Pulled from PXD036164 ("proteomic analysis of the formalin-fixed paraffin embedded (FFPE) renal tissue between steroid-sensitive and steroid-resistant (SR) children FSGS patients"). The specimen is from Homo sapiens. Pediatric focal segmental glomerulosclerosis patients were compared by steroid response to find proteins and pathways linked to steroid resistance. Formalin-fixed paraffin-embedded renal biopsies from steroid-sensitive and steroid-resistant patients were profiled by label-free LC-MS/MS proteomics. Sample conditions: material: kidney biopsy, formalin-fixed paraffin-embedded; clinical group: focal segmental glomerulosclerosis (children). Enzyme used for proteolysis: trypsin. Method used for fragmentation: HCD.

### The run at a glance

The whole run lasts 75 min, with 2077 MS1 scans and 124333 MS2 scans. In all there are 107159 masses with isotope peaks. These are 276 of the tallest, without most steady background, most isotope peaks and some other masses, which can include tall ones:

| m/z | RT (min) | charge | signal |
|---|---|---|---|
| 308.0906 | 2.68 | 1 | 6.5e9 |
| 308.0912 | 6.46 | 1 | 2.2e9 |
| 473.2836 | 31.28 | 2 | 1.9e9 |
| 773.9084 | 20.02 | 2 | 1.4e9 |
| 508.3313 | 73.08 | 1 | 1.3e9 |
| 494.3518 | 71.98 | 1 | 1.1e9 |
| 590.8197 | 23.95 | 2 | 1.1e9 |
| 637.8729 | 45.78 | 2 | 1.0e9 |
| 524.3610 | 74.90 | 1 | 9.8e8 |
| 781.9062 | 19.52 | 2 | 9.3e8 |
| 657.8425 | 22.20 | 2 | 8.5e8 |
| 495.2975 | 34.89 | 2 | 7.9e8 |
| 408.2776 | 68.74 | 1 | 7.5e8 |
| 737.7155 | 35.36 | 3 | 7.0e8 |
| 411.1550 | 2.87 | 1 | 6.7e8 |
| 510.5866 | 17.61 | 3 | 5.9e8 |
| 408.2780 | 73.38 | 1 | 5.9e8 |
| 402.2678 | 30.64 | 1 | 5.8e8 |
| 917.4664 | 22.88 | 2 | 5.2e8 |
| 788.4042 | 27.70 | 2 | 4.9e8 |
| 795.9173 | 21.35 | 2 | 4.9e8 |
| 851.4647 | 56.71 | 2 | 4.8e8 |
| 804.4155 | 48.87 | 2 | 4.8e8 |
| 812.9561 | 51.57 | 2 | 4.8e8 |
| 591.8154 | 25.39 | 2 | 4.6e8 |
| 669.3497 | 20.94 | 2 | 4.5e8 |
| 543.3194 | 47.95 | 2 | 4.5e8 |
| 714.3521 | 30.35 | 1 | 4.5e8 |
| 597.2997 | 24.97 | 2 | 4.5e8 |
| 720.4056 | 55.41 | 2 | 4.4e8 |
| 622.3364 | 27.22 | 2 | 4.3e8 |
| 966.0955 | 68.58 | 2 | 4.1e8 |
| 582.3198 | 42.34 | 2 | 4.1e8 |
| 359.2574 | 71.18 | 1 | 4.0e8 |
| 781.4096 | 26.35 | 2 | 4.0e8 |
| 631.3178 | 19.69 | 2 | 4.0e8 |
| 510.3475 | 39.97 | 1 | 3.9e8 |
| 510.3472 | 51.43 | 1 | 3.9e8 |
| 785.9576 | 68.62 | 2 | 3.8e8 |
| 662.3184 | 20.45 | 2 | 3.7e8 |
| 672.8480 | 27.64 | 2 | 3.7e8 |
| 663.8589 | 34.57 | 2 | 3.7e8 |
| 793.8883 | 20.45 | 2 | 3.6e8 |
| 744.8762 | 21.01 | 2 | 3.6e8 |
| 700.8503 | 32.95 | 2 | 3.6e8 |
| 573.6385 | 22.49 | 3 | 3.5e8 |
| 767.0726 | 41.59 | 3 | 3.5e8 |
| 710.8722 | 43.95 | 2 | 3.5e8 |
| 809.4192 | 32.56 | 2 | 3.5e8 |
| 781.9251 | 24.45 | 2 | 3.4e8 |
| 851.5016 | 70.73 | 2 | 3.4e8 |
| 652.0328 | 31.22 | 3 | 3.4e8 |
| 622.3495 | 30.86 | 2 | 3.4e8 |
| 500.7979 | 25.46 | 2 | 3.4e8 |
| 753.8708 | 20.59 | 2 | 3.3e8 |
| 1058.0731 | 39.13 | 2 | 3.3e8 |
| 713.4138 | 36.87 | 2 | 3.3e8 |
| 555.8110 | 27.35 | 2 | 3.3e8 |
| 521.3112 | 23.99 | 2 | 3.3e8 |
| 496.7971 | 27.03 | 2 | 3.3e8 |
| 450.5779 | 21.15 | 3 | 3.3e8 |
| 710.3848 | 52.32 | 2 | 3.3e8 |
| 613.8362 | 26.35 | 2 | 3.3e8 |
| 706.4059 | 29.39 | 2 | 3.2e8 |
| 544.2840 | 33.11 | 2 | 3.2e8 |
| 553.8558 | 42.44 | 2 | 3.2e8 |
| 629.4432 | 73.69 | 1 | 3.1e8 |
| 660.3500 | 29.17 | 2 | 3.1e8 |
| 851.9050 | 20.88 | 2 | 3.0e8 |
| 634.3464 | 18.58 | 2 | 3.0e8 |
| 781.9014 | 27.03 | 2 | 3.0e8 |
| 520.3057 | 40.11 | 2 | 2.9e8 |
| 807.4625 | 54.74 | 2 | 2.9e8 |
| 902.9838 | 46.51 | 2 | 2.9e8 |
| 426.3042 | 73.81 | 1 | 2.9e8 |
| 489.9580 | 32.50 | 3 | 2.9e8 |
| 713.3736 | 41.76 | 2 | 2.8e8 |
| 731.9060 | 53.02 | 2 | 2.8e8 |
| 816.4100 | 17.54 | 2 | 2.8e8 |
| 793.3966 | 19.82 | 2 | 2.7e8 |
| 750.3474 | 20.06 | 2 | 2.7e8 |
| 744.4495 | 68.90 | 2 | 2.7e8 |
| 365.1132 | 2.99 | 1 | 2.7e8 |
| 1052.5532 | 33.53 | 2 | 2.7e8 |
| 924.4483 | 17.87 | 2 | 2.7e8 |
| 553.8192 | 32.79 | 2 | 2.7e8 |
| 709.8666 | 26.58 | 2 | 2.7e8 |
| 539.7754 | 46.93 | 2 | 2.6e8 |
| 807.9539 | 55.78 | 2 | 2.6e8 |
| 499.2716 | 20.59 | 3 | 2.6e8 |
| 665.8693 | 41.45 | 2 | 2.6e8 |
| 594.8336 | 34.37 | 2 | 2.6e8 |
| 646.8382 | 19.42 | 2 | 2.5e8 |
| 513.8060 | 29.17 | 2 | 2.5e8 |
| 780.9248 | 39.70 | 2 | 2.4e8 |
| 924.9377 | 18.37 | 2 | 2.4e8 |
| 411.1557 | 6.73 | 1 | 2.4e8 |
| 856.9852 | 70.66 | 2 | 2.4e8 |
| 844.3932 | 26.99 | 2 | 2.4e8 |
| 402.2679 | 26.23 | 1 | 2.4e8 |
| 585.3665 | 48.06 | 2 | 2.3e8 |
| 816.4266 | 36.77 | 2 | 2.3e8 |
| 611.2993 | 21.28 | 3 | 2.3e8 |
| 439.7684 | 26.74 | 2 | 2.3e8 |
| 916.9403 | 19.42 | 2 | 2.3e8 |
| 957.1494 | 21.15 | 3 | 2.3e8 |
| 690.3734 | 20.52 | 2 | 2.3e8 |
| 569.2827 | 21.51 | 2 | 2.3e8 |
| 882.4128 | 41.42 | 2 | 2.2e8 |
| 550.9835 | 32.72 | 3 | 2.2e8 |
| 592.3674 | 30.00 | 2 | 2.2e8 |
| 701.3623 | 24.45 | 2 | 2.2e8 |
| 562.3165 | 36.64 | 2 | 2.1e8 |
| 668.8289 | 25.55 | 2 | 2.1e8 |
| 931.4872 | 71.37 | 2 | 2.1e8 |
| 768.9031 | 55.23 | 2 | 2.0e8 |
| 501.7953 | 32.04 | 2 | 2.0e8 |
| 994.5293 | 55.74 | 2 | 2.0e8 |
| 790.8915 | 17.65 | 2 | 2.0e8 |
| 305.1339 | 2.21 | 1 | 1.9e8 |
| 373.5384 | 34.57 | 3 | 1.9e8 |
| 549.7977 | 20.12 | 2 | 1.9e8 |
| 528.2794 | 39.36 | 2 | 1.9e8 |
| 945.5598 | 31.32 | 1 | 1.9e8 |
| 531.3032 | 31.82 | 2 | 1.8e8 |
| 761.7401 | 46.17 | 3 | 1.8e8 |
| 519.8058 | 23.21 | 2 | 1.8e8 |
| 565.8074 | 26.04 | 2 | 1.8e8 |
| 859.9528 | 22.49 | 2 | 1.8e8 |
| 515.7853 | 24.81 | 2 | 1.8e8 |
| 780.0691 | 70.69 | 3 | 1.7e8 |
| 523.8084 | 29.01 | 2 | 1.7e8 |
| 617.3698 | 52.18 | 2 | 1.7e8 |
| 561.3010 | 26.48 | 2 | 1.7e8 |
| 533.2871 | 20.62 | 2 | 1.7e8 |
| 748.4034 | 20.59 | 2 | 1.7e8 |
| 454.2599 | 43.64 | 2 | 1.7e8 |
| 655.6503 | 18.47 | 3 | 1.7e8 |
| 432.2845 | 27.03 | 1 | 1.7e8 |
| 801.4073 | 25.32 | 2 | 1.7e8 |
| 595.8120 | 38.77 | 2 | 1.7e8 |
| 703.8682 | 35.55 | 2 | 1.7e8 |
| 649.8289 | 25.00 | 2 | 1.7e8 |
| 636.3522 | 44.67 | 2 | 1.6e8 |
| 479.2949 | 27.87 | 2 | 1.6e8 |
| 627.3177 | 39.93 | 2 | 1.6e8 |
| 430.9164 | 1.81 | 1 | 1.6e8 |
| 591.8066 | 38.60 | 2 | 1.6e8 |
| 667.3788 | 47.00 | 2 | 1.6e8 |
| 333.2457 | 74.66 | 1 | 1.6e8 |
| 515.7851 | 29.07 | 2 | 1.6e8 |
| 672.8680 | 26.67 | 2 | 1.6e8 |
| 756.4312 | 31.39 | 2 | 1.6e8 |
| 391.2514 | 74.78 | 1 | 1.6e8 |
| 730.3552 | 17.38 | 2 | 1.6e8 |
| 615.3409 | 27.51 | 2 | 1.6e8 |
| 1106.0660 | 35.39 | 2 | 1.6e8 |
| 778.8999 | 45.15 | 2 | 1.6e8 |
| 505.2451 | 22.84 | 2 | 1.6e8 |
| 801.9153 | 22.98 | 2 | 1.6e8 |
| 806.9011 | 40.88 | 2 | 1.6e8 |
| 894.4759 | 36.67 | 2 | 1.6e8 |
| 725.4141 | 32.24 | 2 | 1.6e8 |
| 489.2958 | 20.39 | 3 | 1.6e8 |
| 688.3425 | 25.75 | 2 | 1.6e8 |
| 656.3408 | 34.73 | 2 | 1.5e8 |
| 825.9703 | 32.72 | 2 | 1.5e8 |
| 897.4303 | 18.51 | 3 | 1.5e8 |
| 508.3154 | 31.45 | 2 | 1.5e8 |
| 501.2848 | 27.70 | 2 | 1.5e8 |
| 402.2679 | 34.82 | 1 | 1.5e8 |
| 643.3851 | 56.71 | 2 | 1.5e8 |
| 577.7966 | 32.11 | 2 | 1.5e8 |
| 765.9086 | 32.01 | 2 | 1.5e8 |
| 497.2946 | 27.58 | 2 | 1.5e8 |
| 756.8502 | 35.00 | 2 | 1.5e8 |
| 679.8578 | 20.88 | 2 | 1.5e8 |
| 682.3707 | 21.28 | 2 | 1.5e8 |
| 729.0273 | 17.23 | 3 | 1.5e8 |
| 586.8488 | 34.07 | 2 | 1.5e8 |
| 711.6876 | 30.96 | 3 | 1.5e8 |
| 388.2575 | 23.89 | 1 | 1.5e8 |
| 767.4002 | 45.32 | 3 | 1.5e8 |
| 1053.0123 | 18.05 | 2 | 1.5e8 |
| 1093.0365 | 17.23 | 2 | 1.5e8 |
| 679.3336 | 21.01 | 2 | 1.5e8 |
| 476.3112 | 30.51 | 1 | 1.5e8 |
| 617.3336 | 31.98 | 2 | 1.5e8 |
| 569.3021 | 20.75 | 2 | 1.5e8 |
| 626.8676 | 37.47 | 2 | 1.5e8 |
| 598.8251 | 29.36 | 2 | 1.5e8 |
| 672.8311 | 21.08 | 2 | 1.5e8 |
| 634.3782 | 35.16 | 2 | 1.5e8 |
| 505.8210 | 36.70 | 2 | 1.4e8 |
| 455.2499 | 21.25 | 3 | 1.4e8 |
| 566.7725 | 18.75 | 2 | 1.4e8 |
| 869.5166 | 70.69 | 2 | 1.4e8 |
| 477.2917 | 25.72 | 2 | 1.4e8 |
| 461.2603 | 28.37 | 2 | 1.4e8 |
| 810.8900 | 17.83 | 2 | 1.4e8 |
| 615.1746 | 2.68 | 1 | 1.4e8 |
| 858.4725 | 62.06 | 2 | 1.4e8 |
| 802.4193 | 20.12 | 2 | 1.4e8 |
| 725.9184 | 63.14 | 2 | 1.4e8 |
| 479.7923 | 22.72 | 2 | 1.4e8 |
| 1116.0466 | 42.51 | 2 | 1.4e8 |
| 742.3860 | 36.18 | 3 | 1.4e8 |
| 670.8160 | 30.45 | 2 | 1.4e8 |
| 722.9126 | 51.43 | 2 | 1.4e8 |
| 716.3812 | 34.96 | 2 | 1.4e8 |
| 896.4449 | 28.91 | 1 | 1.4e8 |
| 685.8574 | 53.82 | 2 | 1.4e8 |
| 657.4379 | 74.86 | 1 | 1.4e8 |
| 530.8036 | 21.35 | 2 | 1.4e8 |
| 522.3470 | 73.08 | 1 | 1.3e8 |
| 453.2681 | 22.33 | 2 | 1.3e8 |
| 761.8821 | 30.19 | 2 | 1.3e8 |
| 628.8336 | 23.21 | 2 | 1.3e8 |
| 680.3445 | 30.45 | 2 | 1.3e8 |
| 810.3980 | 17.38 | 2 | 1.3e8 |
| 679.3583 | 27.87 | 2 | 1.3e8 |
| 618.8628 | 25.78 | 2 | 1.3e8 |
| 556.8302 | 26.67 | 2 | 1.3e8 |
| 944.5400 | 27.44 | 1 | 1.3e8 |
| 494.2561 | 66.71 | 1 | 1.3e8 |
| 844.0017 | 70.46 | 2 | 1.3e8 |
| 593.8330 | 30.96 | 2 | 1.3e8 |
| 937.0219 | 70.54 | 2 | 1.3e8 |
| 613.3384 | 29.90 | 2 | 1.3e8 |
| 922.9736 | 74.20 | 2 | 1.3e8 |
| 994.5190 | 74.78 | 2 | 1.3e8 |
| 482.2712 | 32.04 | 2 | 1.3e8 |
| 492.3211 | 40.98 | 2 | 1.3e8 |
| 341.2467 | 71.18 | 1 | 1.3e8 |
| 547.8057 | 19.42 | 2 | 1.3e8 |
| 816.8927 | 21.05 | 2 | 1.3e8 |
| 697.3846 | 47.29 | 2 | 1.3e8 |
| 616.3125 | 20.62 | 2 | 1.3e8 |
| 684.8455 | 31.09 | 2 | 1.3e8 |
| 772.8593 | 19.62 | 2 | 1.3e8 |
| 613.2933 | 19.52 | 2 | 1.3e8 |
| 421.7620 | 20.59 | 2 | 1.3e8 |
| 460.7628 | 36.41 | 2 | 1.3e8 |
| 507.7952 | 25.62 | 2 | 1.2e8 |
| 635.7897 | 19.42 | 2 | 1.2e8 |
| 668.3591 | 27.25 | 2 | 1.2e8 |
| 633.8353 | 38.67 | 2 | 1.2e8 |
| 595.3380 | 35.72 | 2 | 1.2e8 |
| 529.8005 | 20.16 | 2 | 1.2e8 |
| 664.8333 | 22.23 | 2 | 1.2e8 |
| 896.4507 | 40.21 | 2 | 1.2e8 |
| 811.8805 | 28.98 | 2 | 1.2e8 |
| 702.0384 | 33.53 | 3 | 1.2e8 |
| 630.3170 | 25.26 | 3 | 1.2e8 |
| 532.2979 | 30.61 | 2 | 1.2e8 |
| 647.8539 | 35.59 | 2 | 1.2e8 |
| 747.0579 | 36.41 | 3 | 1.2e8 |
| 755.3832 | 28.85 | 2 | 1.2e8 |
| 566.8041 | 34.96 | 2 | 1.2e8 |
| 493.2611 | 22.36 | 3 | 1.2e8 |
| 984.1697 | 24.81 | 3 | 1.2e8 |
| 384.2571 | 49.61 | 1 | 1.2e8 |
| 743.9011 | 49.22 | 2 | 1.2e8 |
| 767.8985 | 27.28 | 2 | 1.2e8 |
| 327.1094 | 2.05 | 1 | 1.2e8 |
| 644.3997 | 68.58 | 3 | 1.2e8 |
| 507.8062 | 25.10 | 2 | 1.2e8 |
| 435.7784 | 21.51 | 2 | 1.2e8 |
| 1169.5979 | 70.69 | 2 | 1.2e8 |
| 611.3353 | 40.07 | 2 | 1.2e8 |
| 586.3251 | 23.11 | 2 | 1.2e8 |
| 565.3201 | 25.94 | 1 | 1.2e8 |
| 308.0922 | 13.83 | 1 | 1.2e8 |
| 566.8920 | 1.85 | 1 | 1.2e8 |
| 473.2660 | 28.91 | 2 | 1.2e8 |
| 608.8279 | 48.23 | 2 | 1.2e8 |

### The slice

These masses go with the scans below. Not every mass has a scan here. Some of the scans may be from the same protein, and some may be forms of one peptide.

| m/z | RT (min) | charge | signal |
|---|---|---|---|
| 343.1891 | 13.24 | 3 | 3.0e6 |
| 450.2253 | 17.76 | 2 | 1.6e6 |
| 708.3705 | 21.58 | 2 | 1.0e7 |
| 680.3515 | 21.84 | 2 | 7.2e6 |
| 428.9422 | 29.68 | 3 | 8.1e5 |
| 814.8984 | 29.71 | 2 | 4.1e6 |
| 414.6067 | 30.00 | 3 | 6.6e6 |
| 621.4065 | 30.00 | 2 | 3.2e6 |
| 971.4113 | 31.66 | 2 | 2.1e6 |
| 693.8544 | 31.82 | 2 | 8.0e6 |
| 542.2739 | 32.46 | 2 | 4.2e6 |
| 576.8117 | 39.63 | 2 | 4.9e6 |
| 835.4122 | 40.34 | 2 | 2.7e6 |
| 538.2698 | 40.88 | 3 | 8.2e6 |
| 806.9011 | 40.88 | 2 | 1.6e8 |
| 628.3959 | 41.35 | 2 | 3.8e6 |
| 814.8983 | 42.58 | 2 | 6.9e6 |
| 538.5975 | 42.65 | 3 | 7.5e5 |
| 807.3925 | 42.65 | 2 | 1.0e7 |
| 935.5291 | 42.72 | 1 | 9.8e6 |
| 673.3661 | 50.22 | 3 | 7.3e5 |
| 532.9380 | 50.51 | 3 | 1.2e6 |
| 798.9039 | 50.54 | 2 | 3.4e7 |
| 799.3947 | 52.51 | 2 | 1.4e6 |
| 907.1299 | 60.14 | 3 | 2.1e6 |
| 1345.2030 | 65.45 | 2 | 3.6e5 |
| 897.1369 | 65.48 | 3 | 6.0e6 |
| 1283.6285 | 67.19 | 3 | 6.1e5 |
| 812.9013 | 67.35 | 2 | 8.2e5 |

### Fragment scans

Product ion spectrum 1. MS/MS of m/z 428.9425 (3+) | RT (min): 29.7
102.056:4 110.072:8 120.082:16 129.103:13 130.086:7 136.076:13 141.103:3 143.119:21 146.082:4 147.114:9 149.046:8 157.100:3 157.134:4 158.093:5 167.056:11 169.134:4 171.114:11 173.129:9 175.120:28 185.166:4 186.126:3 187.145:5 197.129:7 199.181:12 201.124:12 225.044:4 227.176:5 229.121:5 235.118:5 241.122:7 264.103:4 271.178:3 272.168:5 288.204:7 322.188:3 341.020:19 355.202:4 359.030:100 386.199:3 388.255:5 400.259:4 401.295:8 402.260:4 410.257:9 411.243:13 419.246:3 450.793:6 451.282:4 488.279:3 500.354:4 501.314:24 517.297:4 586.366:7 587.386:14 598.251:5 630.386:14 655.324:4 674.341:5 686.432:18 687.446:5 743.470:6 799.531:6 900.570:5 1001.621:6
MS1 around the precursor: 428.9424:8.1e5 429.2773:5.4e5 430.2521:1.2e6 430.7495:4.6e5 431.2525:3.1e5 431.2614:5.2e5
Annotated peaks:
175.120,y1 +R
288.204,y2 +I
501.314,y4 +VN
686.432,y5 +K[+57.0215]
799.531,y6 +I
400.259,y6^2
900.570,y7 +T
450.793,y7^2
1001.621,y8 +T
586.366,y10^2 +GI
171.114,b2 +LG
158.093,y1-NH3
271.178,y2-NH3
143.119,a2
ID: LGITTIK[+57.0215]VNIR, probability 75%
Protein: Glycine amidinotransferase, mitochondrial (GATM, P50440), if the peptide is right

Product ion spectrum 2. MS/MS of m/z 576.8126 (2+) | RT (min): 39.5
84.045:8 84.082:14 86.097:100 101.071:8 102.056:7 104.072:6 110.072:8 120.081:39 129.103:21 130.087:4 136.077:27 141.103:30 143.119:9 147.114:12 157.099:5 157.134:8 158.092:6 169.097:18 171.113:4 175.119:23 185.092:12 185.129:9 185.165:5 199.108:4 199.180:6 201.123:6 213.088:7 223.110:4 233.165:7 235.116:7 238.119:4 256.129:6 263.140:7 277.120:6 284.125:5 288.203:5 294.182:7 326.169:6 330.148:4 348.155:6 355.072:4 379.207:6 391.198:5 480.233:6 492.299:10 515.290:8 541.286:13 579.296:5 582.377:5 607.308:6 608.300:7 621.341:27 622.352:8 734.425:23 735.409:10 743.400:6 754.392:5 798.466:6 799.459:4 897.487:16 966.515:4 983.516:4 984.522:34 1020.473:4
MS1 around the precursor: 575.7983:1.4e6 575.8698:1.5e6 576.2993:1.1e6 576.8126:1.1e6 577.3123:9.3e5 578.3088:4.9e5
Annotated peaks:
175.119,y1 +R
379.207,y3 +FG
492.299,y4 +I
621.341,y5 +E
734.425,y6 +I
897.487,y7 +Y
984.522,y8 +S
541.286,y9^2 +P
169.097,b2 +AP
256.129,b3 +S
158.092,y1-NH3
966.515,y8-H2O
238.119,b3-H2O
141.103,a2
157.099,internal PS-CO
185.092,internal PS
330.148,internal PSY-H2O
348.155,internal PSY
84.045,E-H2O immonium
86.097,L/I immonium
102.056,E immonium
120.081,F immonium
136.077,Y immonium
ID: APSYIEIFGR, probability 99%
Protein: E3 ubiquitin-protein ligase UBR4 (UBR4, Q5T4S7)

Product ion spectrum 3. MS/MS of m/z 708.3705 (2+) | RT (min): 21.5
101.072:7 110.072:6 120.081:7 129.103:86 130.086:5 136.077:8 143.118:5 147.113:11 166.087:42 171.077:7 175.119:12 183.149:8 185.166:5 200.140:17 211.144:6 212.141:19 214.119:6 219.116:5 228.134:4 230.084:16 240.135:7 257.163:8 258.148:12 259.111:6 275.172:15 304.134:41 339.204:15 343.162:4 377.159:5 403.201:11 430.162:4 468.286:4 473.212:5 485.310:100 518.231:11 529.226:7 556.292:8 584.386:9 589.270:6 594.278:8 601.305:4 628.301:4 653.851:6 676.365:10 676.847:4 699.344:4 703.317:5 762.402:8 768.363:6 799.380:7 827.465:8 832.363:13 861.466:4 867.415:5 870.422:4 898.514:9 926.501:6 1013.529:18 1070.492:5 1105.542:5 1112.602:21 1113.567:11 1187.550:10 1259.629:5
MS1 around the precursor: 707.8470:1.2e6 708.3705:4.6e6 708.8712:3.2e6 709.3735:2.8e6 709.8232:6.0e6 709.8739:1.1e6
Annotated peaks:
147.113,y1 +K
275.172,y2 +Q
485.310,y4 +PI
584.386,y5 +V
827.465,y7 +NE
898.514,y8 +A
1013.529,y9 +D
1112.602,y10 +V
1259.629,y11 +M[+15.9949]
304.134,b2 +[+57.0215]-VM[+15.9949]
403.201,b3 +V
518.231,b4 +D
589.270,b5 +A
703.317,b6 +N
832.363,b7 +E
130.086,y1-NH3
257.163,y2-H2O
258.148,y2-NH3
468.286,y4-NH3
240.135,b2-CH4SO
339.204,b3-CH4SO
129.103,a1
676.365,parent-CH4SO^2
183.149,internal PI-CO
211.144,internal PI
343.162,internal NEV
430.162,internal DANE
101.072,Q immonium
ID: [+57.0215]-VM[+15.9949]VDANEVPIQK, probability 90%
Protein: Glycine amidinotransferase, mitochondrial (GATM, P50440)

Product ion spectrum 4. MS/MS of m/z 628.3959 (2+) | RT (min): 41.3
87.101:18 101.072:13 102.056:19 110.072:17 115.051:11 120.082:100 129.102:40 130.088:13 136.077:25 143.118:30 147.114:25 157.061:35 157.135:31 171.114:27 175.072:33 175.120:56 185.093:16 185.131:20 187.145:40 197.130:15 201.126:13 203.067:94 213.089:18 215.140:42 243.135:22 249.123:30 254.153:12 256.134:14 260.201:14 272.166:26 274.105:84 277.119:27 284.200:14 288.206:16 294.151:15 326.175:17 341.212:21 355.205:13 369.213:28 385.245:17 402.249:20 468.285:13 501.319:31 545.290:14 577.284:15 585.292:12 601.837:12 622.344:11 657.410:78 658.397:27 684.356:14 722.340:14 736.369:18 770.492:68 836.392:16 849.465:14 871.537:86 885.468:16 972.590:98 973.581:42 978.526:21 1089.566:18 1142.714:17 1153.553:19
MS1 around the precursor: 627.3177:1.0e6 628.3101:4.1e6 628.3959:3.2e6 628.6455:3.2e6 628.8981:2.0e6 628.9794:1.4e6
Annotated peaks:
175.120,y1 +R
288.206,y2 +I
402.249,y3 +N
501.319,y4 +V
657.410,y5 +K[+27.9949]
770.492,y6 +I
871.537,y7 +T
972.590,y8 +T
1142.714,y10 +GI
171.114,b2 +LG
284.200,b3 +I
385.245,b4 +T
468.285,b5-H2O
143.118,a2
ID: LGITTIK[+27.9949]VNIR, probability 90%
Protein: Glycine amidinotransferase, mitochondrial (GATM, P50440)

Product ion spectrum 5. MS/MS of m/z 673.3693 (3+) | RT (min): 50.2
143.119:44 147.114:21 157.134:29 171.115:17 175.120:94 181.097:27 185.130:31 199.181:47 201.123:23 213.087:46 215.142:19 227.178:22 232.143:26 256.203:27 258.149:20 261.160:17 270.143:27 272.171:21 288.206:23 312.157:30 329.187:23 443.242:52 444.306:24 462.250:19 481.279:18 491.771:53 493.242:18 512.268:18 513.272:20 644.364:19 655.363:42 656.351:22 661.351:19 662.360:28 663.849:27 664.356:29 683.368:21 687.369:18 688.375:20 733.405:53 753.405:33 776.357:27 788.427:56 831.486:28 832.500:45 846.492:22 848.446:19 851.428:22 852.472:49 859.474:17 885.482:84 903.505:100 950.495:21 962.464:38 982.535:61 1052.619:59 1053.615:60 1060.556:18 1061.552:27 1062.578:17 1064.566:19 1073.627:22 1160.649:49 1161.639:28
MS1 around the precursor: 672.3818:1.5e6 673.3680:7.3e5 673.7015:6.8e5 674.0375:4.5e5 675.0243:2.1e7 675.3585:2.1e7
Annotated peaks: none
ID: no reliable match

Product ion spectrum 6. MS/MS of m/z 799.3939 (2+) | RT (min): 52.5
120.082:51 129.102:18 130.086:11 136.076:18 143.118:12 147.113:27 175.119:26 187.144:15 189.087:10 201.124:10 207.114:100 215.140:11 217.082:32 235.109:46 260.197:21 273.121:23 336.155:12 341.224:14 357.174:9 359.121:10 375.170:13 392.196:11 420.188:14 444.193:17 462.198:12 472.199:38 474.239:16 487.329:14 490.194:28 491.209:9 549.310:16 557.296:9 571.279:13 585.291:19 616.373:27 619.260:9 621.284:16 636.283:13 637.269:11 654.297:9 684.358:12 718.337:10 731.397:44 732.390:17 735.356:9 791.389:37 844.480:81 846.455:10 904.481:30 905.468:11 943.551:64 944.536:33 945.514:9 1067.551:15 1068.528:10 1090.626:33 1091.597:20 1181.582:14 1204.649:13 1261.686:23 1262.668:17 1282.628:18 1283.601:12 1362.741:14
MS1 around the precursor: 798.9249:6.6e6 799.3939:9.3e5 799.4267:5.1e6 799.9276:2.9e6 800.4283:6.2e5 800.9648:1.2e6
Annotated peaks:
175.119,y1 +R
621.284,y4 +EWM
791.389,y6 +GI
904.481,y7 +L
1181.582,y9 +NY
1282.628,y10 +T
217.082,b2 +SQ[+0.9840]
189.087,a2
136.076,Y immonium
ID: SQ[+0.9840]VTNYLGIEWMR, probability 99%
Protein: Glycine amidinotransferase, mitochondrial (GATM, P50440)

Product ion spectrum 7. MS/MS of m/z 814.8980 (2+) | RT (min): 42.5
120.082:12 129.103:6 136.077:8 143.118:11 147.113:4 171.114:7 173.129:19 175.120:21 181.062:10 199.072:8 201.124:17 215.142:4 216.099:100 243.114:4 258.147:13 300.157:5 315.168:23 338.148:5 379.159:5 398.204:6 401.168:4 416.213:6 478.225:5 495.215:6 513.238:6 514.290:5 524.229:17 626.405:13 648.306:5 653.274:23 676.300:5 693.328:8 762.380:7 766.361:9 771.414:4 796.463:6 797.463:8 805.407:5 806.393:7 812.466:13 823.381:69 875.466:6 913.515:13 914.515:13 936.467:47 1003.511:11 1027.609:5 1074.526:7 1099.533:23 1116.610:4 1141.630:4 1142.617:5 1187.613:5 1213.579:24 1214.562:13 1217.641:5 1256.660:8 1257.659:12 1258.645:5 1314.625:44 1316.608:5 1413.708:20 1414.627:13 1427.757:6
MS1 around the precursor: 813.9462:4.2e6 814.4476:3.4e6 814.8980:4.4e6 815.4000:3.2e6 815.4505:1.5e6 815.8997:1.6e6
Annotated peaks:
175.120,y1 +R
338.148,y2 +M[+31.9898]
524.229,y3 +W
653.274,y4 +E
766.361,y5 +I
823.381,y6 +G
936.467,y7 +L
1099.533,y8 +Y
1213.579,y9 +N
1314.625,y10 +T
1413.708,y11 +V
216.099,b2 +SQ
315.168,b3 +V
416.213,b4 +T
693.328,b6 +NY
762.380,y12-H2O^2
199.072,b2-NH3
398.204,b4-H2O
513.238,b5-NH3
676.300,b6-NH3
143.118,internal LG-CO
171.114,internal LG
173.129,internal VT-CO
201.124,internal VT
300.157,internal GIE
136.077,Y immonium
ID: SQVTNYLGIEWM[+31.9898]R, probability 75% or SQVTNYLGIEW[+31.9898]MR, probability 15%
Same sequence; the site is what is uncertain.
Protein: Glycine amidinotransferase, mitochondrial (GATM, P50440)

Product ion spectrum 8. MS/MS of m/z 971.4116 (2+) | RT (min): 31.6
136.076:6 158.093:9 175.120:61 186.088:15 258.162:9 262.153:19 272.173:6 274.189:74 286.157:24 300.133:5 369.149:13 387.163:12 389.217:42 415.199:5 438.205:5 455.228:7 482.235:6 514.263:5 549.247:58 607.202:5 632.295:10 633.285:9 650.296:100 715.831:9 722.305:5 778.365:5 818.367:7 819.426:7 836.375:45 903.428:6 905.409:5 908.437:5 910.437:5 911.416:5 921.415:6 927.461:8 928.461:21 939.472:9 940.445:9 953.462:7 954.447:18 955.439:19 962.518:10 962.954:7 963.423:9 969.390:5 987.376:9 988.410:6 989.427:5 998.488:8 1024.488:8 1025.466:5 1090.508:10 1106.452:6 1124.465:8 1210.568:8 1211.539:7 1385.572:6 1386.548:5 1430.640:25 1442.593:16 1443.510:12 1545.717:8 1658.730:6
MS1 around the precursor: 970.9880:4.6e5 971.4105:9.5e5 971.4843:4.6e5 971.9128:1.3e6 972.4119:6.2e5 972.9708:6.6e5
Annotated peaks:
175.120,y1 +R
274.189,y2 +V
389.217,y3 +D
549.247,y4 +C[+57.0215]
650.296,y5 +T
836.375,y6 +W
987.376,y7 +C[+47.9847]
186.088,b2 +NA
300.133,b3 +N
387.163,b4 +S
955.439,b10
369.149,b4-H2O
482.235,b5-H2O
158.093,a2
ID: NANSLGGGFHC[+47.9847]WTC[+57.0215]DVR, probability 90%
Protein: Glycine amidinotransferase, mitochondrial (GATM, P50440)

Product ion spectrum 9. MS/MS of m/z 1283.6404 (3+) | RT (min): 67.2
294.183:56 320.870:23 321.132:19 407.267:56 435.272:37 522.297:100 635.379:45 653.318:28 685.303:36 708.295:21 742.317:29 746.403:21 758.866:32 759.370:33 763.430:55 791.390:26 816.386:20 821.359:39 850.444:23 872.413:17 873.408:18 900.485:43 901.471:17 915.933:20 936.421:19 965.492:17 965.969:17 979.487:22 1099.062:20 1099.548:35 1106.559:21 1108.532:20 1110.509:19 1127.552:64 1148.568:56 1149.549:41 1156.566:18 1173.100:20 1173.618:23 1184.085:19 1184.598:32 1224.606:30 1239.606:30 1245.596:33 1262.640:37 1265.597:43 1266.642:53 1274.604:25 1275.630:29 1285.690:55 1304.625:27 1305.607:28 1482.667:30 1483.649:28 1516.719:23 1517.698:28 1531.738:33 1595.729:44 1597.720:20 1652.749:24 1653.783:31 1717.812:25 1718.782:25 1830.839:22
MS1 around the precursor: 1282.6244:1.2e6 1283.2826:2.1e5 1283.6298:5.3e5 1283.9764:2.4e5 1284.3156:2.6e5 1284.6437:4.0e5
Annotated peaks:
294.183,y2 +FK
407.267,y3 +L
522.297,y4 +D
635.379,y5 +I
763.430,y6 +Q
900.485,y7 +H
1304.625,y10 +RPC[+47.9847]
1516.719,y12 +PD
758.866,y12^2
1717.812,y14 +SN
915.933,y15^2 +L
965.492,y16^2 +V
1099.062,y19^2 +PGI
1127.552,y20^2 +G
821.359,b7
685.303,b12^2
1482.667,b13 +I
1595.729,b14 +I
1652.749,b15 +G
746.403,y6-NH3
759.370,y12^2 13C
ID: DPNPM[+15.9949]HIDATFNIIGPGIVLSNPDRPC[+47.9847]HQIDLFK, probability 20% or DP[+15.9949]NPMHIDATFNIIGPGIVLSNPDRPC[+47.9847]HQIDLFK, probability 5% or DPNP[+15.9949]MHIDATFNIIGPGIVLSNPDRPC[+47.9847]HQIDLFK, probability 5%
Same sequence; the site is what is uncertain.
Protein: Glycine amidinotransferase, mitochondrial (GATM, P50440), if the peptide is right

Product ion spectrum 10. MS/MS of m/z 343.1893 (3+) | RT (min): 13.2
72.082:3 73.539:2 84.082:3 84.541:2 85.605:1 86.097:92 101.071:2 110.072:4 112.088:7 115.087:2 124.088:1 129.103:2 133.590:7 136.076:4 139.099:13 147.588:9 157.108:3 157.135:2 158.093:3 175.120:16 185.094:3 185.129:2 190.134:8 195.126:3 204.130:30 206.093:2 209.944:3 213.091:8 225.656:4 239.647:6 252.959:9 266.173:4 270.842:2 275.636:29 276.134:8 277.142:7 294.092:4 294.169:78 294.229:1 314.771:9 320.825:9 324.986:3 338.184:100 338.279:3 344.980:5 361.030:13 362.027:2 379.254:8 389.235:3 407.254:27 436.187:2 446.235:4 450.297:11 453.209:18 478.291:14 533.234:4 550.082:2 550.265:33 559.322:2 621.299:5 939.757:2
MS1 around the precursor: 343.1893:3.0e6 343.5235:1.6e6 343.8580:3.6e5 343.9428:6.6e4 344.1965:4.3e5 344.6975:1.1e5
Annotated peaks:
175.120,y1 +R
338.184,y2 +Y
453.209,y3 +D
550.265,y4 +P
275.636,y4^2
621.299,y5 +A
294.169,b2 +RH
147.588,b2^2
407.254,b3 +L
204.130,b3^2
478.291,b4 +A
239.647,b4^2
157.108,y1-H2O
158.093,y1-NH3
436.187,y3-NH3
533.234,y4-NH3
277.142,b2-NH3
195.126,b3-H2O^2
266.173,a2
379.254,a3
450.297,a4
157.135,internal LA-CO
185.129,internal LA
86.097,L/I immonium
110.072,H immonium
112.088,R-NH3 immonium
136.076,Y immonium
ID: RHLAPDYR, probability 99%
Protein: Glycine amidinotransferase, mitochondrial (GATM, P50440)

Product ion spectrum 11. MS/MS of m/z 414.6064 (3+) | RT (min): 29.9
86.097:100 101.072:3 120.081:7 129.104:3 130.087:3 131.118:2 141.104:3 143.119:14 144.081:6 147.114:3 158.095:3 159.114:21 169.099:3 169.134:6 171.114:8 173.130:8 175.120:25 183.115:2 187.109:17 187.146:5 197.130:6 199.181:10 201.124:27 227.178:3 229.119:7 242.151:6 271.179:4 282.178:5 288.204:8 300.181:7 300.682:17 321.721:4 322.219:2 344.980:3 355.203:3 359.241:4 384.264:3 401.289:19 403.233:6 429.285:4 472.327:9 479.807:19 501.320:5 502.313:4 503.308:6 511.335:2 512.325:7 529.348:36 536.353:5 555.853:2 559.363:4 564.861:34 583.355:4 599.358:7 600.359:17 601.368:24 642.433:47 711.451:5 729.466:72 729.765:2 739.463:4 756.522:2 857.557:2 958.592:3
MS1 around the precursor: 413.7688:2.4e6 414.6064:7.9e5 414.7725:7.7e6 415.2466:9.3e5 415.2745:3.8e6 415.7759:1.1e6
Relative to scan 4, the neutral mass is about 13.98 Da lighter. Shared peaks include scan 4's b2, y1, y2 and y4. Moved by the same mass: scan 4's y6 to 756.522, y7 to 857.557.
Annotated peaks:
175.120,y1 +R
288.204,y2 +I
501.320,y4 +VN
322.219,y5^2 +K[+14.0157]
756.522,y6 +I
857.557,y7 +T
429.285,y7^2
479.807,y8^2 +T
536.353,y9^2 +I
564.861,y10^2 +G
171.114,b2 +LG
158.095,y1-NH3
271.179,y2-NH3
555.853,y10-H2O^2
143.119,a2
86.097,L/I immonium
ID: LGITTIK[+14.0157]VNIR, probability 90%
Protein: Glycine amidinotransferase, mitochondrial (GATM, P50440)

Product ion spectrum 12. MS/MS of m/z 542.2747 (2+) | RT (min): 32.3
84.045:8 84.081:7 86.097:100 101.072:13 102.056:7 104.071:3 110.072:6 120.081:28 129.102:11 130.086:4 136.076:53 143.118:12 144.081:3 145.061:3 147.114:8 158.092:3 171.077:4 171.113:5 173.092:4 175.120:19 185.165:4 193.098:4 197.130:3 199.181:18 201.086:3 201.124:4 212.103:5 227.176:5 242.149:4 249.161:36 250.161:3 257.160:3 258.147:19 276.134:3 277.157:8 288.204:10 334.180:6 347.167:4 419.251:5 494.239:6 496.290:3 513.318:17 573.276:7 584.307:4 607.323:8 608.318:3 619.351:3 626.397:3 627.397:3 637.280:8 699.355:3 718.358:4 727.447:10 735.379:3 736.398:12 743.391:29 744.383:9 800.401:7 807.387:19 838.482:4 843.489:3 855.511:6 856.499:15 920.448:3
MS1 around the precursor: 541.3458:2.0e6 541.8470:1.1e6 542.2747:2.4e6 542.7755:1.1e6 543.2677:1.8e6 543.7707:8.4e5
Annotated peaks:
175.120,y1 +R
637.280,y4 +EWM[+15.9949]
807.387,y6 +GI
277.157,b2 +YL
334.180,b3 +G
158.092,y1-NH3
743.391,y6-CH4SO
744.383,b6-H2O
249.161,a2
143.118,internal LG-CO
171.113,internal LG
84.045,E-H2O immonium
86.097,L/I immonium
102.056,E immonium
136.076,Y immonium
ID: YLGIEWM[+15.9949]R, probability 40% or YLGIEW[+15.9949]MR, probability 5%
Same sequence; the site is what is uncertain.
Protein: Glycine amidinotransferase, mitochondrial (GATM, P50440), if the peptide is right

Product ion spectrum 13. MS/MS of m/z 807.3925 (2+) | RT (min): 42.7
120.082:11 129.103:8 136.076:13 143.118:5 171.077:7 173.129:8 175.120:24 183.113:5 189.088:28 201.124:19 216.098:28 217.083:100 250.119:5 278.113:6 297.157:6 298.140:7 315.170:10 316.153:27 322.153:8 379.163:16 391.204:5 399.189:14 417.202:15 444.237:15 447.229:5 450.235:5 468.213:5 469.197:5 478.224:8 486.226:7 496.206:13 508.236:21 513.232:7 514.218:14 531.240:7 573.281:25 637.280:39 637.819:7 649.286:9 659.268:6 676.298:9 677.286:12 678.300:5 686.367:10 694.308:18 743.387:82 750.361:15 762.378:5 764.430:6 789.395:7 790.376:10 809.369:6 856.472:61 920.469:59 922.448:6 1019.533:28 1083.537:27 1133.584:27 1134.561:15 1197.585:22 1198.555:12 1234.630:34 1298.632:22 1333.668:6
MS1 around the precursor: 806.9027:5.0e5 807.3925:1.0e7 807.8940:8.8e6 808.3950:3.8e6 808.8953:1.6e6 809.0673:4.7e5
Against scan 6, the neutral mass is about 16.00 Da heavier. The peaks in common include scan 6's b2 and y1. Shifted by that mass: that scan's y4 to 637.280, y7 to 920.469, y9 to 1197.585, y10 to 1298.632.
Annotated peaks:
175.120,y1 +R
322.153,y2 +M[+15.9949]
508.236,y3 +W
637.280,y4 +E
750.361,y5 +I
920.469,y7 +LG
1083.537,y8 +Y
1197.585,y9 +N
1298.632,y10 +T
217.083,b2 +SQ[+0.9840]
316.153,b3 +V
417.202,b4 +T
531.240,b5 +N
694.308,b6 +Y
444.237,y3-CH4SO
573.281,y4-CH4SO
686.367,y5-CH4SO
743.387,y6-CH4SO
856.472,y7-CH4SO
1019.533,y8-CH4SO
1133.584,y9-CH4SO
1234.630,y10-CH4SO
298.140,b3-H2O
399.189,b4-H2O
513.232,b5-H2O
514.218,b5-NH3
676.298,b6-H2O
677.286,b6-NH3
790.376,b7-NH3
189.088,a2
173.129,internal VT-CO
183.113,internal VT-H2O
201.124,internal VT
216.098,internal TN
250.119,internal NY-CO
278.113,internal NY
297.157,internal VTN-H2O
315.170,internal VTN
379.163,internal TNY
136.076,Y immonium
ID: SQ[+0.9840]VTNYLGIEWM[+15.9949]R, probability 95%
Protein: Glycine amidinotransferase, mitochondrial (GATM, P50440)

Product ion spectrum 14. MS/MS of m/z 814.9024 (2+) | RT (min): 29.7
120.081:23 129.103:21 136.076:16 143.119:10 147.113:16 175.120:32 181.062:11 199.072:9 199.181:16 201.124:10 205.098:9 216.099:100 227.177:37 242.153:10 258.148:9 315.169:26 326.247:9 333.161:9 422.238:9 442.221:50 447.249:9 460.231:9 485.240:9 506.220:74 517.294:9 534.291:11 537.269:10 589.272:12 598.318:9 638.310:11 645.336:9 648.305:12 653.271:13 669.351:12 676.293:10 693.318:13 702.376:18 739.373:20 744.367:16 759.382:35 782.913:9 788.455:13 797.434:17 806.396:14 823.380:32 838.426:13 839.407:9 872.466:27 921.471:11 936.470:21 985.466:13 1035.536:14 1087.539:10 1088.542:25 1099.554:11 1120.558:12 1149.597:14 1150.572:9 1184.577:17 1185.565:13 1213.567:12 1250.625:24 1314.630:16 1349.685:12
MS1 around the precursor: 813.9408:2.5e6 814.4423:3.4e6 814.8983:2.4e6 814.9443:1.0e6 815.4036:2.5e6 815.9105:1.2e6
Annotated peaks:
175.120,y1 +R
653.271,y4 +EW[+15.9949]M[+15.9949]
823.380,y6 +GI
936.470,y7 +L
1213.567,y9 +NY
1314.630,y10 +T
216.099,b2 +SQ
315.169,b3 +V
693.318,b6 +TNY
806.396,b7 +L
460.231,y3-CH4SO
506.220,y3-H2O
589.272,y4-CH4SO
759.382,y6-CH4SO
872.466,y7-CH4SO
1035.536,y8-CH4SO
1250.625,y10-CH4SO
1349.685,y11-CH4SO
199.072,b2-NH3
676.293,b6-NH3
1087.539,b10-H2O
1088.542,b10-NH3
136.076,Y immonium
ID: SQVTNYLGIEW[+15.9949]M[+15.9949]R, probability 55%
Protein: Glycine amidinotransferase, mitochondrial (GATM, P50440), if the peptide is right

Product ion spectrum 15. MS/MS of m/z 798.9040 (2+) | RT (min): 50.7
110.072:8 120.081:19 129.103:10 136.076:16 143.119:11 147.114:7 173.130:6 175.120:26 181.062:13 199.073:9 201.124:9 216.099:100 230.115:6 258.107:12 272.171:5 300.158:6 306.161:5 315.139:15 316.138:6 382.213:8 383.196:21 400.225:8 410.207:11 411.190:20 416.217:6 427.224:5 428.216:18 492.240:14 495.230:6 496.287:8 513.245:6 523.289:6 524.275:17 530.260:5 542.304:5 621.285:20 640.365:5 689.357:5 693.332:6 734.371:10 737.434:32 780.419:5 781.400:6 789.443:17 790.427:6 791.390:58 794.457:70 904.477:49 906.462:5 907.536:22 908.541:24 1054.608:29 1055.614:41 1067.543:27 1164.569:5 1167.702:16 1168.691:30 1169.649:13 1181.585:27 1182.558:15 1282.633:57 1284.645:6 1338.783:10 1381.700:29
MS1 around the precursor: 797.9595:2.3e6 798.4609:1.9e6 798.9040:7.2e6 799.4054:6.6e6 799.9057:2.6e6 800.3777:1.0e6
Compared with scan 6, this peptide measures about 0.98 Da lighter. Shared peaks include that scan's y1, y4, y6, y7, y9 and y10. Shifted by that mass: that scan's b2 to 216.099.
Annotated peaks:
175.120,y1 +R
306.161,y2 +M
492.240,y3 +W
621.285,y4 +E
734.371,y5 +I
791.390,y6 +G
904.477,y7 +L
1067.543,y8 +Y
1181.585,y9 +N
1282.633,y10 +T
1381.700,y11 +V
216.099,b2 +SQ
416.217,b4 +VT
530.260,b5 +N
693.332,b6 +Y
199.073,b2-NH3
173.130,internal VT-CO
201.124,internal VT
300.158,internal GIE
136.076,Y immonium
ID: SQVTNYLGIEWMR, probability 99%
Protein: Glycine amidinotransferase, mitochondrial (GATM, P50440)

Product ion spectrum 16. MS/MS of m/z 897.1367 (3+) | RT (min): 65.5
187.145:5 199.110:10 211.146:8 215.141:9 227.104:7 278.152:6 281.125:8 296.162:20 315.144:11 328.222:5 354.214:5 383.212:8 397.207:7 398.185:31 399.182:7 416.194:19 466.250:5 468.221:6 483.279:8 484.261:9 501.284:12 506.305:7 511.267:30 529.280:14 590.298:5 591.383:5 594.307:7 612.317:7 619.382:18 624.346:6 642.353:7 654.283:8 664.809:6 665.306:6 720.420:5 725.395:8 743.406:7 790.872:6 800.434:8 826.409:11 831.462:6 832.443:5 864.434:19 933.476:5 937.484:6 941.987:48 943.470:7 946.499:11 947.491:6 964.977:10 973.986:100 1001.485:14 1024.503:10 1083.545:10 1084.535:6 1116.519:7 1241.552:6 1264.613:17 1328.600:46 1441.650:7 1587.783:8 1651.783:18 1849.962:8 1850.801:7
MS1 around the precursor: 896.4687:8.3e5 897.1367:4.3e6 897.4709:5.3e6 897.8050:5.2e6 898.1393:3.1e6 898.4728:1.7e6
Annotated peaks:
468.221,y4
654.283,y5 +W
864.434,y7 +PL
1001.485,y8 +H
1116.519,y9 +D
1328.600,y11 +PD
664.809,y11^2
1441.650,y12 +I
1651.783,y14 +PI
826.409,y14^2
973.986,y17^2 +PPT
1024.503,y18^2 +T
315.144,b3 +AGW
416.194,b4 +T
529.280,b5 +I
642.353,b6 +I
743.406,b7 +T
800.434,y7-CH4SO
937.484,y8-CH4SO
941.987,y17-CH4SO^2
964.977,y17-H2O^2
398.185,b4-H2O
511.267,b5-H2O
624.346,b6-H2O
725.395,b7-H2O
501.284,a5
211.146,internal PI
296.162,internal TPP
328.222,internal TII
397.207,internal TPPT
619.382,internal PPTPII
665.306,y11^2 13C
ID: AGWTIITPPTPIIPDDHPLWM[+15.9949]SSK, probability 99%
Protein: Glycine amidinotransferase, mitochondrial (GATM, P50440)

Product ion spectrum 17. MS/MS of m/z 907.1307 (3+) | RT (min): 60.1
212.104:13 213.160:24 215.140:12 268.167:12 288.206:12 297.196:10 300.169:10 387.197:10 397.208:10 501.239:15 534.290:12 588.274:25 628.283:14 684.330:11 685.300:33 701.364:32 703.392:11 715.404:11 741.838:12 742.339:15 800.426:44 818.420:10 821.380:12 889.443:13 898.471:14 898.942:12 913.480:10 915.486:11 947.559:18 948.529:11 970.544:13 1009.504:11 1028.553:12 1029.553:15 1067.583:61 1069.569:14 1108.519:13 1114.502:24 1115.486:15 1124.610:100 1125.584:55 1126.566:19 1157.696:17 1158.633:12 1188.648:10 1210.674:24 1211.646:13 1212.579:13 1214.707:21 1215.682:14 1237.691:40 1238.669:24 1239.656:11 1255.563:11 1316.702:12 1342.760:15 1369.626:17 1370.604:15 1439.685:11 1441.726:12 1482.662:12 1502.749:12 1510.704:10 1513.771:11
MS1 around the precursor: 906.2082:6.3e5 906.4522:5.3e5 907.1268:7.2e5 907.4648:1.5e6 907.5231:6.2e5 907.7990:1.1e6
Annotated peaks:
387.197,y3 +PDR
501.239,y4 +N
588.274,y5 +S
701.364,y6 +L
800.426,y7 +V
970.544,y9 +GI
1067.583,y10 +P
534.290,y10^2
1124.610,y11 +G
1237.691,y12 +I
1255.563,b11
628.283,b11^2
685.300,b12^2 +N
1482.662,b13 +I
741.838,b13^2
684.330,y6-NH3
212.104,internal GPG
268.167,internal IGP
742.339,b13^2 13C
ID: DPNPM[+15.9949]HIDATFNIIGPGIVLSNPDR, probability 50% or DP[+15.9949]NPMHIDATFNIIGPGIVLSNPDR, probability 15% or DPNP[+15.9949]MHIDATFNIIGPGIVLSNPDR, probability 15%
Same sequence; the site is what is uncertain.
Protein: Glycine amidinotransferase, mitochondrial (GATM, P50440)

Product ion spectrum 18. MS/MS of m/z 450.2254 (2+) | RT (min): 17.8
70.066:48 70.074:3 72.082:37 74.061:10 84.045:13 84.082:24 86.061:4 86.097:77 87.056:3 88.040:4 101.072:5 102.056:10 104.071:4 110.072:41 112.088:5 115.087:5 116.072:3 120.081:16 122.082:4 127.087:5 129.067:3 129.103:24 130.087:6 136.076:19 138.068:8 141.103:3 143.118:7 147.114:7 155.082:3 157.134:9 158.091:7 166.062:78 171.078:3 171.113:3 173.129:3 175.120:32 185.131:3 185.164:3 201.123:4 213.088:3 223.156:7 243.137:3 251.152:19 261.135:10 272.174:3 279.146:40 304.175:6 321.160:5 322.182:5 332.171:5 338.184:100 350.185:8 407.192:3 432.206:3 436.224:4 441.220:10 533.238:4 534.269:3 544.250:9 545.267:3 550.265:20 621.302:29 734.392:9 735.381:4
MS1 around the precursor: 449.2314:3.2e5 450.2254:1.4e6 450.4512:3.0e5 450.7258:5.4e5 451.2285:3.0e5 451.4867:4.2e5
Relative to scan 10, the neutral mass is about 128.11 Da lighter. Recurring here: that scan's y1, y2, y4 and y5. Shifted by that mass: scan 10's b2 to 166.062 (b1 here), b3 to 279.146 (b2 here), b4 to 350.185 (b3 here).
Annotated peaks:
175.120,y1 +R
338.184,y2 +Y
550.265,y4 +PD
621.302,y5 +A
734.392,y6 +L
166.062,b1 +[+27.9949]-H
279.146,b2 +L
350.185,b3 +A
158.091,y1-NH3
321.160,y2-NH3
533.238,y4-NH3
261.135,b2-H2O
332.171,b3-H2O
544.250,b5-H2O
138.068,a1
251.152,a2
441.220,parent-H2O^2
157.134,internal LA-CO
185.131,internal LA
213.088,internal PD
70.066,P immonium
86.097,L/I immonium
88.040,D immonium
110.072,H immonium
112.088,R-NH3 immonium
136.076,Y immonium
ID: [+27.9949]-HLAPDYR, probability 90%
Protein: Glycine amidinotransferase, mitochondrial (GATM, P50440)

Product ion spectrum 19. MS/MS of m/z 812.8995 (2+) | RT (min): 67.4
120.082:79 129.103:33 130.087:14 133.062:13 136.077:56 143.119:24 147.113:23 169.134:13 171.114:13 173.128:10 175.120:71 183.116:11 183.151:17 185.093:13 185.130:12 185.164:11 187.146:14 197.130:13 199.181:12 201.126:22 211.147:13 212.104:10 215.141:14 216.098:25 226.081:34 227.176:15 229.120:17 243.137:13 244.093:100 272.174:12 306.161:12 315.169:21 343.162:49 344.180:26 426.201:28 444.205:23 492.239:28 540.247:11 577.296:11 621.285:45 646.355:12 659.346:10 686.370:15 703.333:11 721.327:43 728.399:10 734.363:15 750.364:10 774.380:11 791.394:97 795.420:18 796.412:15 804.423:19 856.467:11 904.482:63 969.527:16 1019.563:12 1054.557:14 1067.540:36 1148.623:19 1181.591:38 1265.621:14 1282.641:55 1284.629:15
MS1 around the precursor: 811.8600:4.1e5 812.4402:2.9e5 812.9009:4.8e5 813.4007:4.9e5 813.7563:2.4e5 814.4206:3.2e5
Relative to scan 15, the neutral mass is about 27.99 Da heavier. Recurring here: that scan's y3, y4, y5, y6, y7, y8, y9 and y10. Shifted by that mass: scan 15's b2 to 244.093, b4 to 444.205, b6 to 721.327.
Annotated peaks:
175.120,y1 +R
306.161,y2 +M
492.239,y3 +W
621.285,y4 +E
734.363,y5 +I
791.394,y6 +G
904.482,y7 +L
1067.540,y8 +Y
1181.591,y9 +N
1282.641,y10 +T
244.093,b2 +[+27.9949]-SQ
343.162,b3 +V
444.205,b4 +T
721.327,b6 +NY
774.380,y6-NH3
1265.621,y10-NH3
226.081,b2-H2O
426.201,b4-H2O
540.247,b5-H2O
216.098,a2
315.169,a3
143.119,internal LG-CO
171.114,internal LG
173.128,internal VT-CO
183.116,internal VT-H2O
201.126,internal VT
215.141,internal IE-CO
243.137,internal IE
136.077,Y immonium
ID: [+27.9949]-SQVTNYLGIEWMR, probability 90%
Protein: Glycine amidinotransferase, mitochondrial (GATM, P50440)

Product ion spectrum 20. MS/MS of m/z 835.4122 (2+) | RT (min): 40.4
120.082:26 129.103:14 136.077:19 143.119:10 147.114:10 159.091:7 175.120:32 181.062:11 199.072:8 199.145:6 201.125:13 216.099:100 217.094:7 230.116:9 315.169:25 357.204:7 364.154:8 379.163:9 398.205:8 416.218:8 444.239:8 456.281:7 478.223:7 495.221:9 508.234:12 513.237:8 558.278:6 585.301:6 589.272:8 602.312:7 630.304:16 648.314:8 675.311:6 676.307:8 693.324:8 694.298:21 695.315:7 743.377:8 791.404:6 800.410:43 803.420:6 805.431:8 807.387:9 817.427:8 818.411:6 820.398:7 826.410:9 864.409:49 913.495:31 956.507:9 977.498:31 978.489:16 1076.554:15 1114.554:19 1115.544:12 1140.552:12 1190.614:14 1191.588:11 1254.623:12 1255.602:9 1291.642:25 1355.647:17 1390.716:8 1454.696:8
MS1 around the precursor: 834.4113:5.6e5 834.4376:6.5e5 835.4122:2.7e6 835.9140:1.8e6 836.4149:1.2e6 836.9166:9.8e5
Against scan 15, the neutral mass is about 73.02 Da heavier. Shared peaks include that scan's b2, b4, b6 and y1. Shifted by that mass: scan 15's y4 to 694.298, y5 to 807.387, y6 to 864.409, y7 to 977.498, y8 to 1140.552.
Annotated peaks:
175.120,y1 +R
508.234,y3 +WM[+15.9949]
694.298,y4 +E[+57.0215]
807.387,y5 +I
864.409,y6 +G
977.498,y7 +L
1140.552,y8 +Y
1355.647,y10 +TN
1454.696,y11 +V
216.099,b2 +SQ
315.169,b3 +V
416.218,b4 +T
693.324,b6 +NY
444.239,y3-CH4SO
630.304,y4-CH4SO
800.410,y6-CH4SO
913.495,y7-CH4SO
1076.554,y8-CH4SO
1291.642,y10-CH4SO
1390.716,y11-CH4SO
199.072,b2-NH3
398.205,b4-H2O
513.237,b5-NH3
675.311,b6-H2O
826.410,parent-H2O^2
201.125,internal VT
379.163,internal TNY
136.077,Y immonium
159.091,W immonium
ID: SQVTNYLGIE[+57.0215]WM[+15.9949]R, probability 80% or SQVTNYLGIE[+57.0215]W[+15.9949]MR, probability 10%
Same sequence; the site is what is uncertain.
Protein: Glycine amidinotransferase, mitochondrial (GATM, P50440)

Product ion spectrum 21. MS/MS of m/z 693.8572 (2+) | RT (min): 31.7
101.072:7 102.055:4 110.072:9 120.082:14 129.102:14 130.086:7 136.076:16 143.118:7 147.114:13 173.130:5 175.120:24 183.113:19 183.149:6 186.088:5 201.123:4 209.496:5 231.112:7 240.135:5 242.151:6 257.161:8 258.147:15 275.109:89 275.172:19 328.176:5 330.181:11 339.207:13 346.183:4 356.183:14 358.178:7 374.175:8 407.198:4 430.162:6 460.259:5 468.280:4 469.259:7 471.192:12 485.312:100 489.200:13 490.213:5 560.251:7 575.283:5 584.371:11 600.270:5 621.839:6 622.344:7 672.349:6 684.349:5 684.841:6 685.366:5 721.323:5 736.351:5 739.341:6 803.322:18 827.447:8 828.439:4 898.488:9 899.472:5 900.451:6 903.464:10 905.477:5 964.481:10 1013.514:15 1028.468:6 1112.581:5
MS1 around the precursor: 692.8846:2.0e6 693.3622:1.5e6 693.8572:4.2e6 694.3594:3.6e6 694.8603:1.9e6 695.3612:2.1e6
Against scan 3, this peptide measures about 29.03 Da lighter. Shared peaks include scan 3's y1, y2, y4, y7, y9 and y10. Shifted by that mass: that scan's b2 to 275.109, b3 to 374.175, b4 to 489.200, b7 to 803.322.
Annotated peaks:
147.114,y1 +K
275.172,y2 +Q
485.312,y4 +PI
584.371,y5 +V
827.447,y7 +NE
898.488,y8 +A
1013.514,y9 +D
1112.581,y10 +V
275.109,b2 +[+27.9949]-VM[+15.9949]
374.175,b3 +V
489.200,b4 +D
803.322,b7 +ANE
129.102,y1-H2O
130.086,y1-NH3
257.161,y2-H2O
258.147,y2-NH3
468.280,y4-NH3
471.192,b4-H2O
346.183,a3
684.841,parent-H2O^2
186.088,internal AN
242.151,internal IQ
101.072,Q immonium
102.055,E immonium
ID: [+27.9949]-VM[+15.9949]VDANEVPIQK, probability 90%
Protein: Glycine amidinotransferase, mitochondrial (GATM, P50440)

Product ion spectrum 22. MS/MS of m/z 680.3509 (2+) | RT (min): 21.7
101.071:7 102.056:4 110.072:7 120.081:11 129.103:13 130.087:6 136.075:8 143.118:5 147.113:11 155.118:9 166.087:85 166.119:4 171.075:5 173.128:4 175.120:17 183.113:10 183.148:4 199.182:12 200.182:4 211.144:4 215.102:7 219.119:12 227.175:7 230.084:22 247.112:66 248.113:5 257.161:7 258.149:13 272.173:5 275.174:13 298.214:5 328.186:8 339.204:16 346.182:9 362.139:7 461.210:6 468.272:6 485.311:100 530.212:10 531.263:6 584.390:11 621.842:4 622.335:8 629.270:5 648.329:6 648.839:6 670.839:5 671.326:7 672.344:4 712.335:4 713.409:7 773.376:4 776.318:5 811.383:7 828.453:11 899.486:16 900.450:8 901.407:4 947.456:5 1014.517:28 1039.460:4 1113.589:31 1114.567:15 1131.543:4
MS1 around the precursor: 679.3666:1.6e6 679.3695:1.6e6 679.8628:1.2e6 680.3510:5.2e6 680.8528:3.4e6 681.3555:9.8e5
Relative to scan 3, the neutral mass is about 56.04 Da lighter. The peaks in common include that scan's y1, y2 and y4. Moved by the same mass: that scan's b7 to 776.318.
Annotated peaks:
147.113,y1 +K
275.174,y2 +Q
485.311,y4 +PI
828.453,y7 +N[+0.9840]EV
899.486,y8 +A
1014.517,y9 +D
1113.589,y10 +V
247.112,b2 +VM[+15.9949]
346.182,b3 +V
461.210,b4 +D
776.318,b7 +AN[+0.9840]E
129.103,y1-H2O
130.087,y1-NH3
257.161,y2-H2O
258.149,y2-NH3
183.113,b2-CH4SO
629.270,b6-H2O
811.383,b8-CH4SO
219.119,a2
211.144,internal PI
215.102,internal VD
339.204,internal PIQ
362.139,internal M[+15.9949]VD
101.071,Q immonium
102.056,E immonium
ID: VM[+15.9949]VDAN[+0.9840]EVPIQK, probability 95%
Protein: Glycine amidinotransferase, mitochondrial (GATM, P50440)

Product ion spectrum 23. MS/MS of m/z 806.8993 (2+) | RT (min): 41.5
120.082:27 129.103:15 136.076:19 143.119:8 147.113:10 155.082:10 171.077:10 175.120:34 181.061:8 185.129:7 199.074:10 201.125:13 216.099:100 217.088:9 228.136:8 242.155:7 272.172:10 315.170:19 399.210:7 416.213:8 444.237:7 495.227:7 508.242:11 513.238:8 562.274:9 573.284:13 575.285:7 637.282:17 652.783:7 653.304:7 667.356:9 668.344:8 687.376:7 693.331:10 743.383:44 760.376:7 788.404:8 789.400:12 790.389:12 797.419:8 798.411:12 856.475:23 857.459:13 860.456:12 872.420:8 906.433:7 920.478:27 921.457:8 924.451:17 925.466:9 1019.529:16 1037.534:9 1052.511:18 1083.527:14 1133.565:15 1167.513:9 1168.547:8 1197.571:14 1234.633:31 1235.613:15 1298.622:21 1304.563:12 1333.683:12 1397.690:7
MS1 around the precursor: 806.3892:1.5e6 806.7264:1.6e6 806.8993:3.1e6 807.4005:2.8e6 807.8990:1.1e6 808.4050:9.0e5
Against scan 13, this peptide measures about 0.99 Da lighter. The peaks in common include that scan's y1, y3, y4, y7, y8, y9 and y10. Moved by the same mass: that scan's b2 to 216.099, b3 to 315.170, b4 to 416.213, b6 to 693.331.
Annotated peaks:
175.120,y1 +R
508.242,y3 +WM[+15.9949]
637.282,y4 +E
920.478,y7 +LGI
1083.527,y8 +Y
1197.571,y9 +N
1298.622,y10 +T
1397.690,y11 +V
216.099,b2 +SQ
315.170,b3 +V
416.213,b4 +T
693.331,b6 +NY
444.237,y3-CH4SO
573.284,y4-CH4SO
743.383,y6-CH4SO
856.475,y7-CH4SO
1234.633,y10-CH4SO
199.074,b2-NH3
513.238,b5-NH3
788.404,b7-H2O
136.076,Y immonium
ID: SQVTNYLGIEWM[+15.9949]R, probability 99%
Protein: Glycine amidinotransferase, mitochondrial (GATM, P50440)
Probably mixed in: TDPGSSIQLTIHDFDVEYHSR, 3+, precursor 806.39. Ions: y3 399.210, y4 562.274, y6 790.389, y9 1167.513

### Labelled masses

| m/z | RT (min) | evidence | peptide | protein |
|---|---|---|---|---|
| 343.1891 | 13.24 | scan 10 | RHLAPDYR | GATM |
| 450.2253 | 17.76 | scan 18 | [+27.9949]-HLAPDYR | GATM |
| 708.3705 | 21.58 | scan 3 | [+57.0215]-VM[+15.9949]VDANEVPIQK | GATM |
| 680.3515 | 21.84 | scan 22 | VM[+15.9949]VDAN[+0.9840]EVPIQK | GATM |
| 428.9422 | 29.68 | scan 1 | LGITTIK[+57.0215]VNIR (uncertain) | GATM, if the peptide is right |
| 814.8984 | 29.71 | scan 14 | SQVTNYLGIEW[+15.9949]M[+15.9949]R (uncertain) | GATM, if the peptide is right |
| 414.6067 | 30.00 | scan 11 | LGITTIK[+14.0157]VNIR | GATM |
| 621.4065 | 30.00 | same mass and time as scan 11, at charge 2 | LGITTIK[+14.0157]VNIR | GATM |
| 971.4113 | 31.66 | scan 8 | NANSLGGGFHC[+47.9847]WTC[+57.0215]DVR | GATM |
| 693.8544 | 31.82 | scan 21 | [+27.9949]-VM[+15.9949]VDANEVPIQK | GATM |
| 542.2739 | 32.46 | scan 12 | YLGIEWM[+15.9949]R (only a guess) | GATM, if the peptide is right |
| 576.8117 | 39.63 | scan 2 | APSYIEIFGR | UBR4 |
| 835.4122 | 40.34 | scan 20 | SQVTNYLGIE[+57.0215]WM[+15.9949]R (site uncertain) | GATM |
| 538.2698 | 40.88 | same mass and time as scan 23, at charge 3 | SQVTNYLGIEWM[+15.9949]R | GATM |
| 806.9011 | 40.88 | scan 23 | SQVTNYLGIEWM[+15.9949]R | GATM |
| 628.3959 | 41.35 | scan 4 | LGITTIK[+27.9949]VNIR | GATM |
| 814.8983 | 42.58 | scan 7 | SQVTNYLGIEWM[+31.9898]R (site uncertain) | GATM |
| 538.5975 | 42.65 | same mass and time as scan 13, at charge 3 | SQ[+0.9840]VTNYLGIEWM[+15.9949]R | GATM |
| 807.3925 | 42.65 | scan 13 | SQ[+0.9840]VTNYLGIEWM[+15.9949]R | GATM |
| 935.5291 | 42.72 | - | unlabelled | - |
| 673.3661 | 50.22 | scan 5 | unlabelled | - |
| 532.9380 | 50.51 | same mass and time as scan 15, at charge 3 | SQVTNYLGIEWMR | GATM |
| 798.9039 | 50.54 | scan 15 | SQVTNYLGIEWMR | GATM |
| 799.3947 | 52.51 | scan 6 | SQ[+0.9840]VTNYLGIEWMR | GATM |
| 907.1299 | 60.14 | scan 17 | DPNPM[+15.9949]HIDATFNIIGPGIVLSNPDR (site uncertain) | GATM |
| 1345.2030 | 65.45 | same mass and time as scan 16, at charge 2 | AGWTIITPPTPIIPDDHPLWM[+15.9949]SSK | GATM |
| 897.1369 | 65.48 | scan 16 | AGWTIITPPTPIIPDDHPLWM[+15.9949]SSK | GATM |
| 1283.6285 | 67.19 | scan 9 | DPNPM[+15.9949]HIDATFNIIGPGIVLSNPDRPC[+47.9847]HQIDLFK (only a guess) | GATM, if the peptide is right |
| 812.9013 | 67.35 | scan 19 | [+27.9949]-SQVTNYLGIEWMR | GATM |

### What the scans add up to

- Scans 3, 4, 6, 7, 8, 10, 11, 13, 15, 16, 17, 18, 19, 20, 21, 22 and 23: 8 peptides of Glycine amidinotransferase, mitochondrial (GATM, P50440). These scans cover residues 270-290, 298-322, 333-356, 370-381 and 386-413 of its 423 residues. Scans 1, 9, 12 and 14 may belong here too.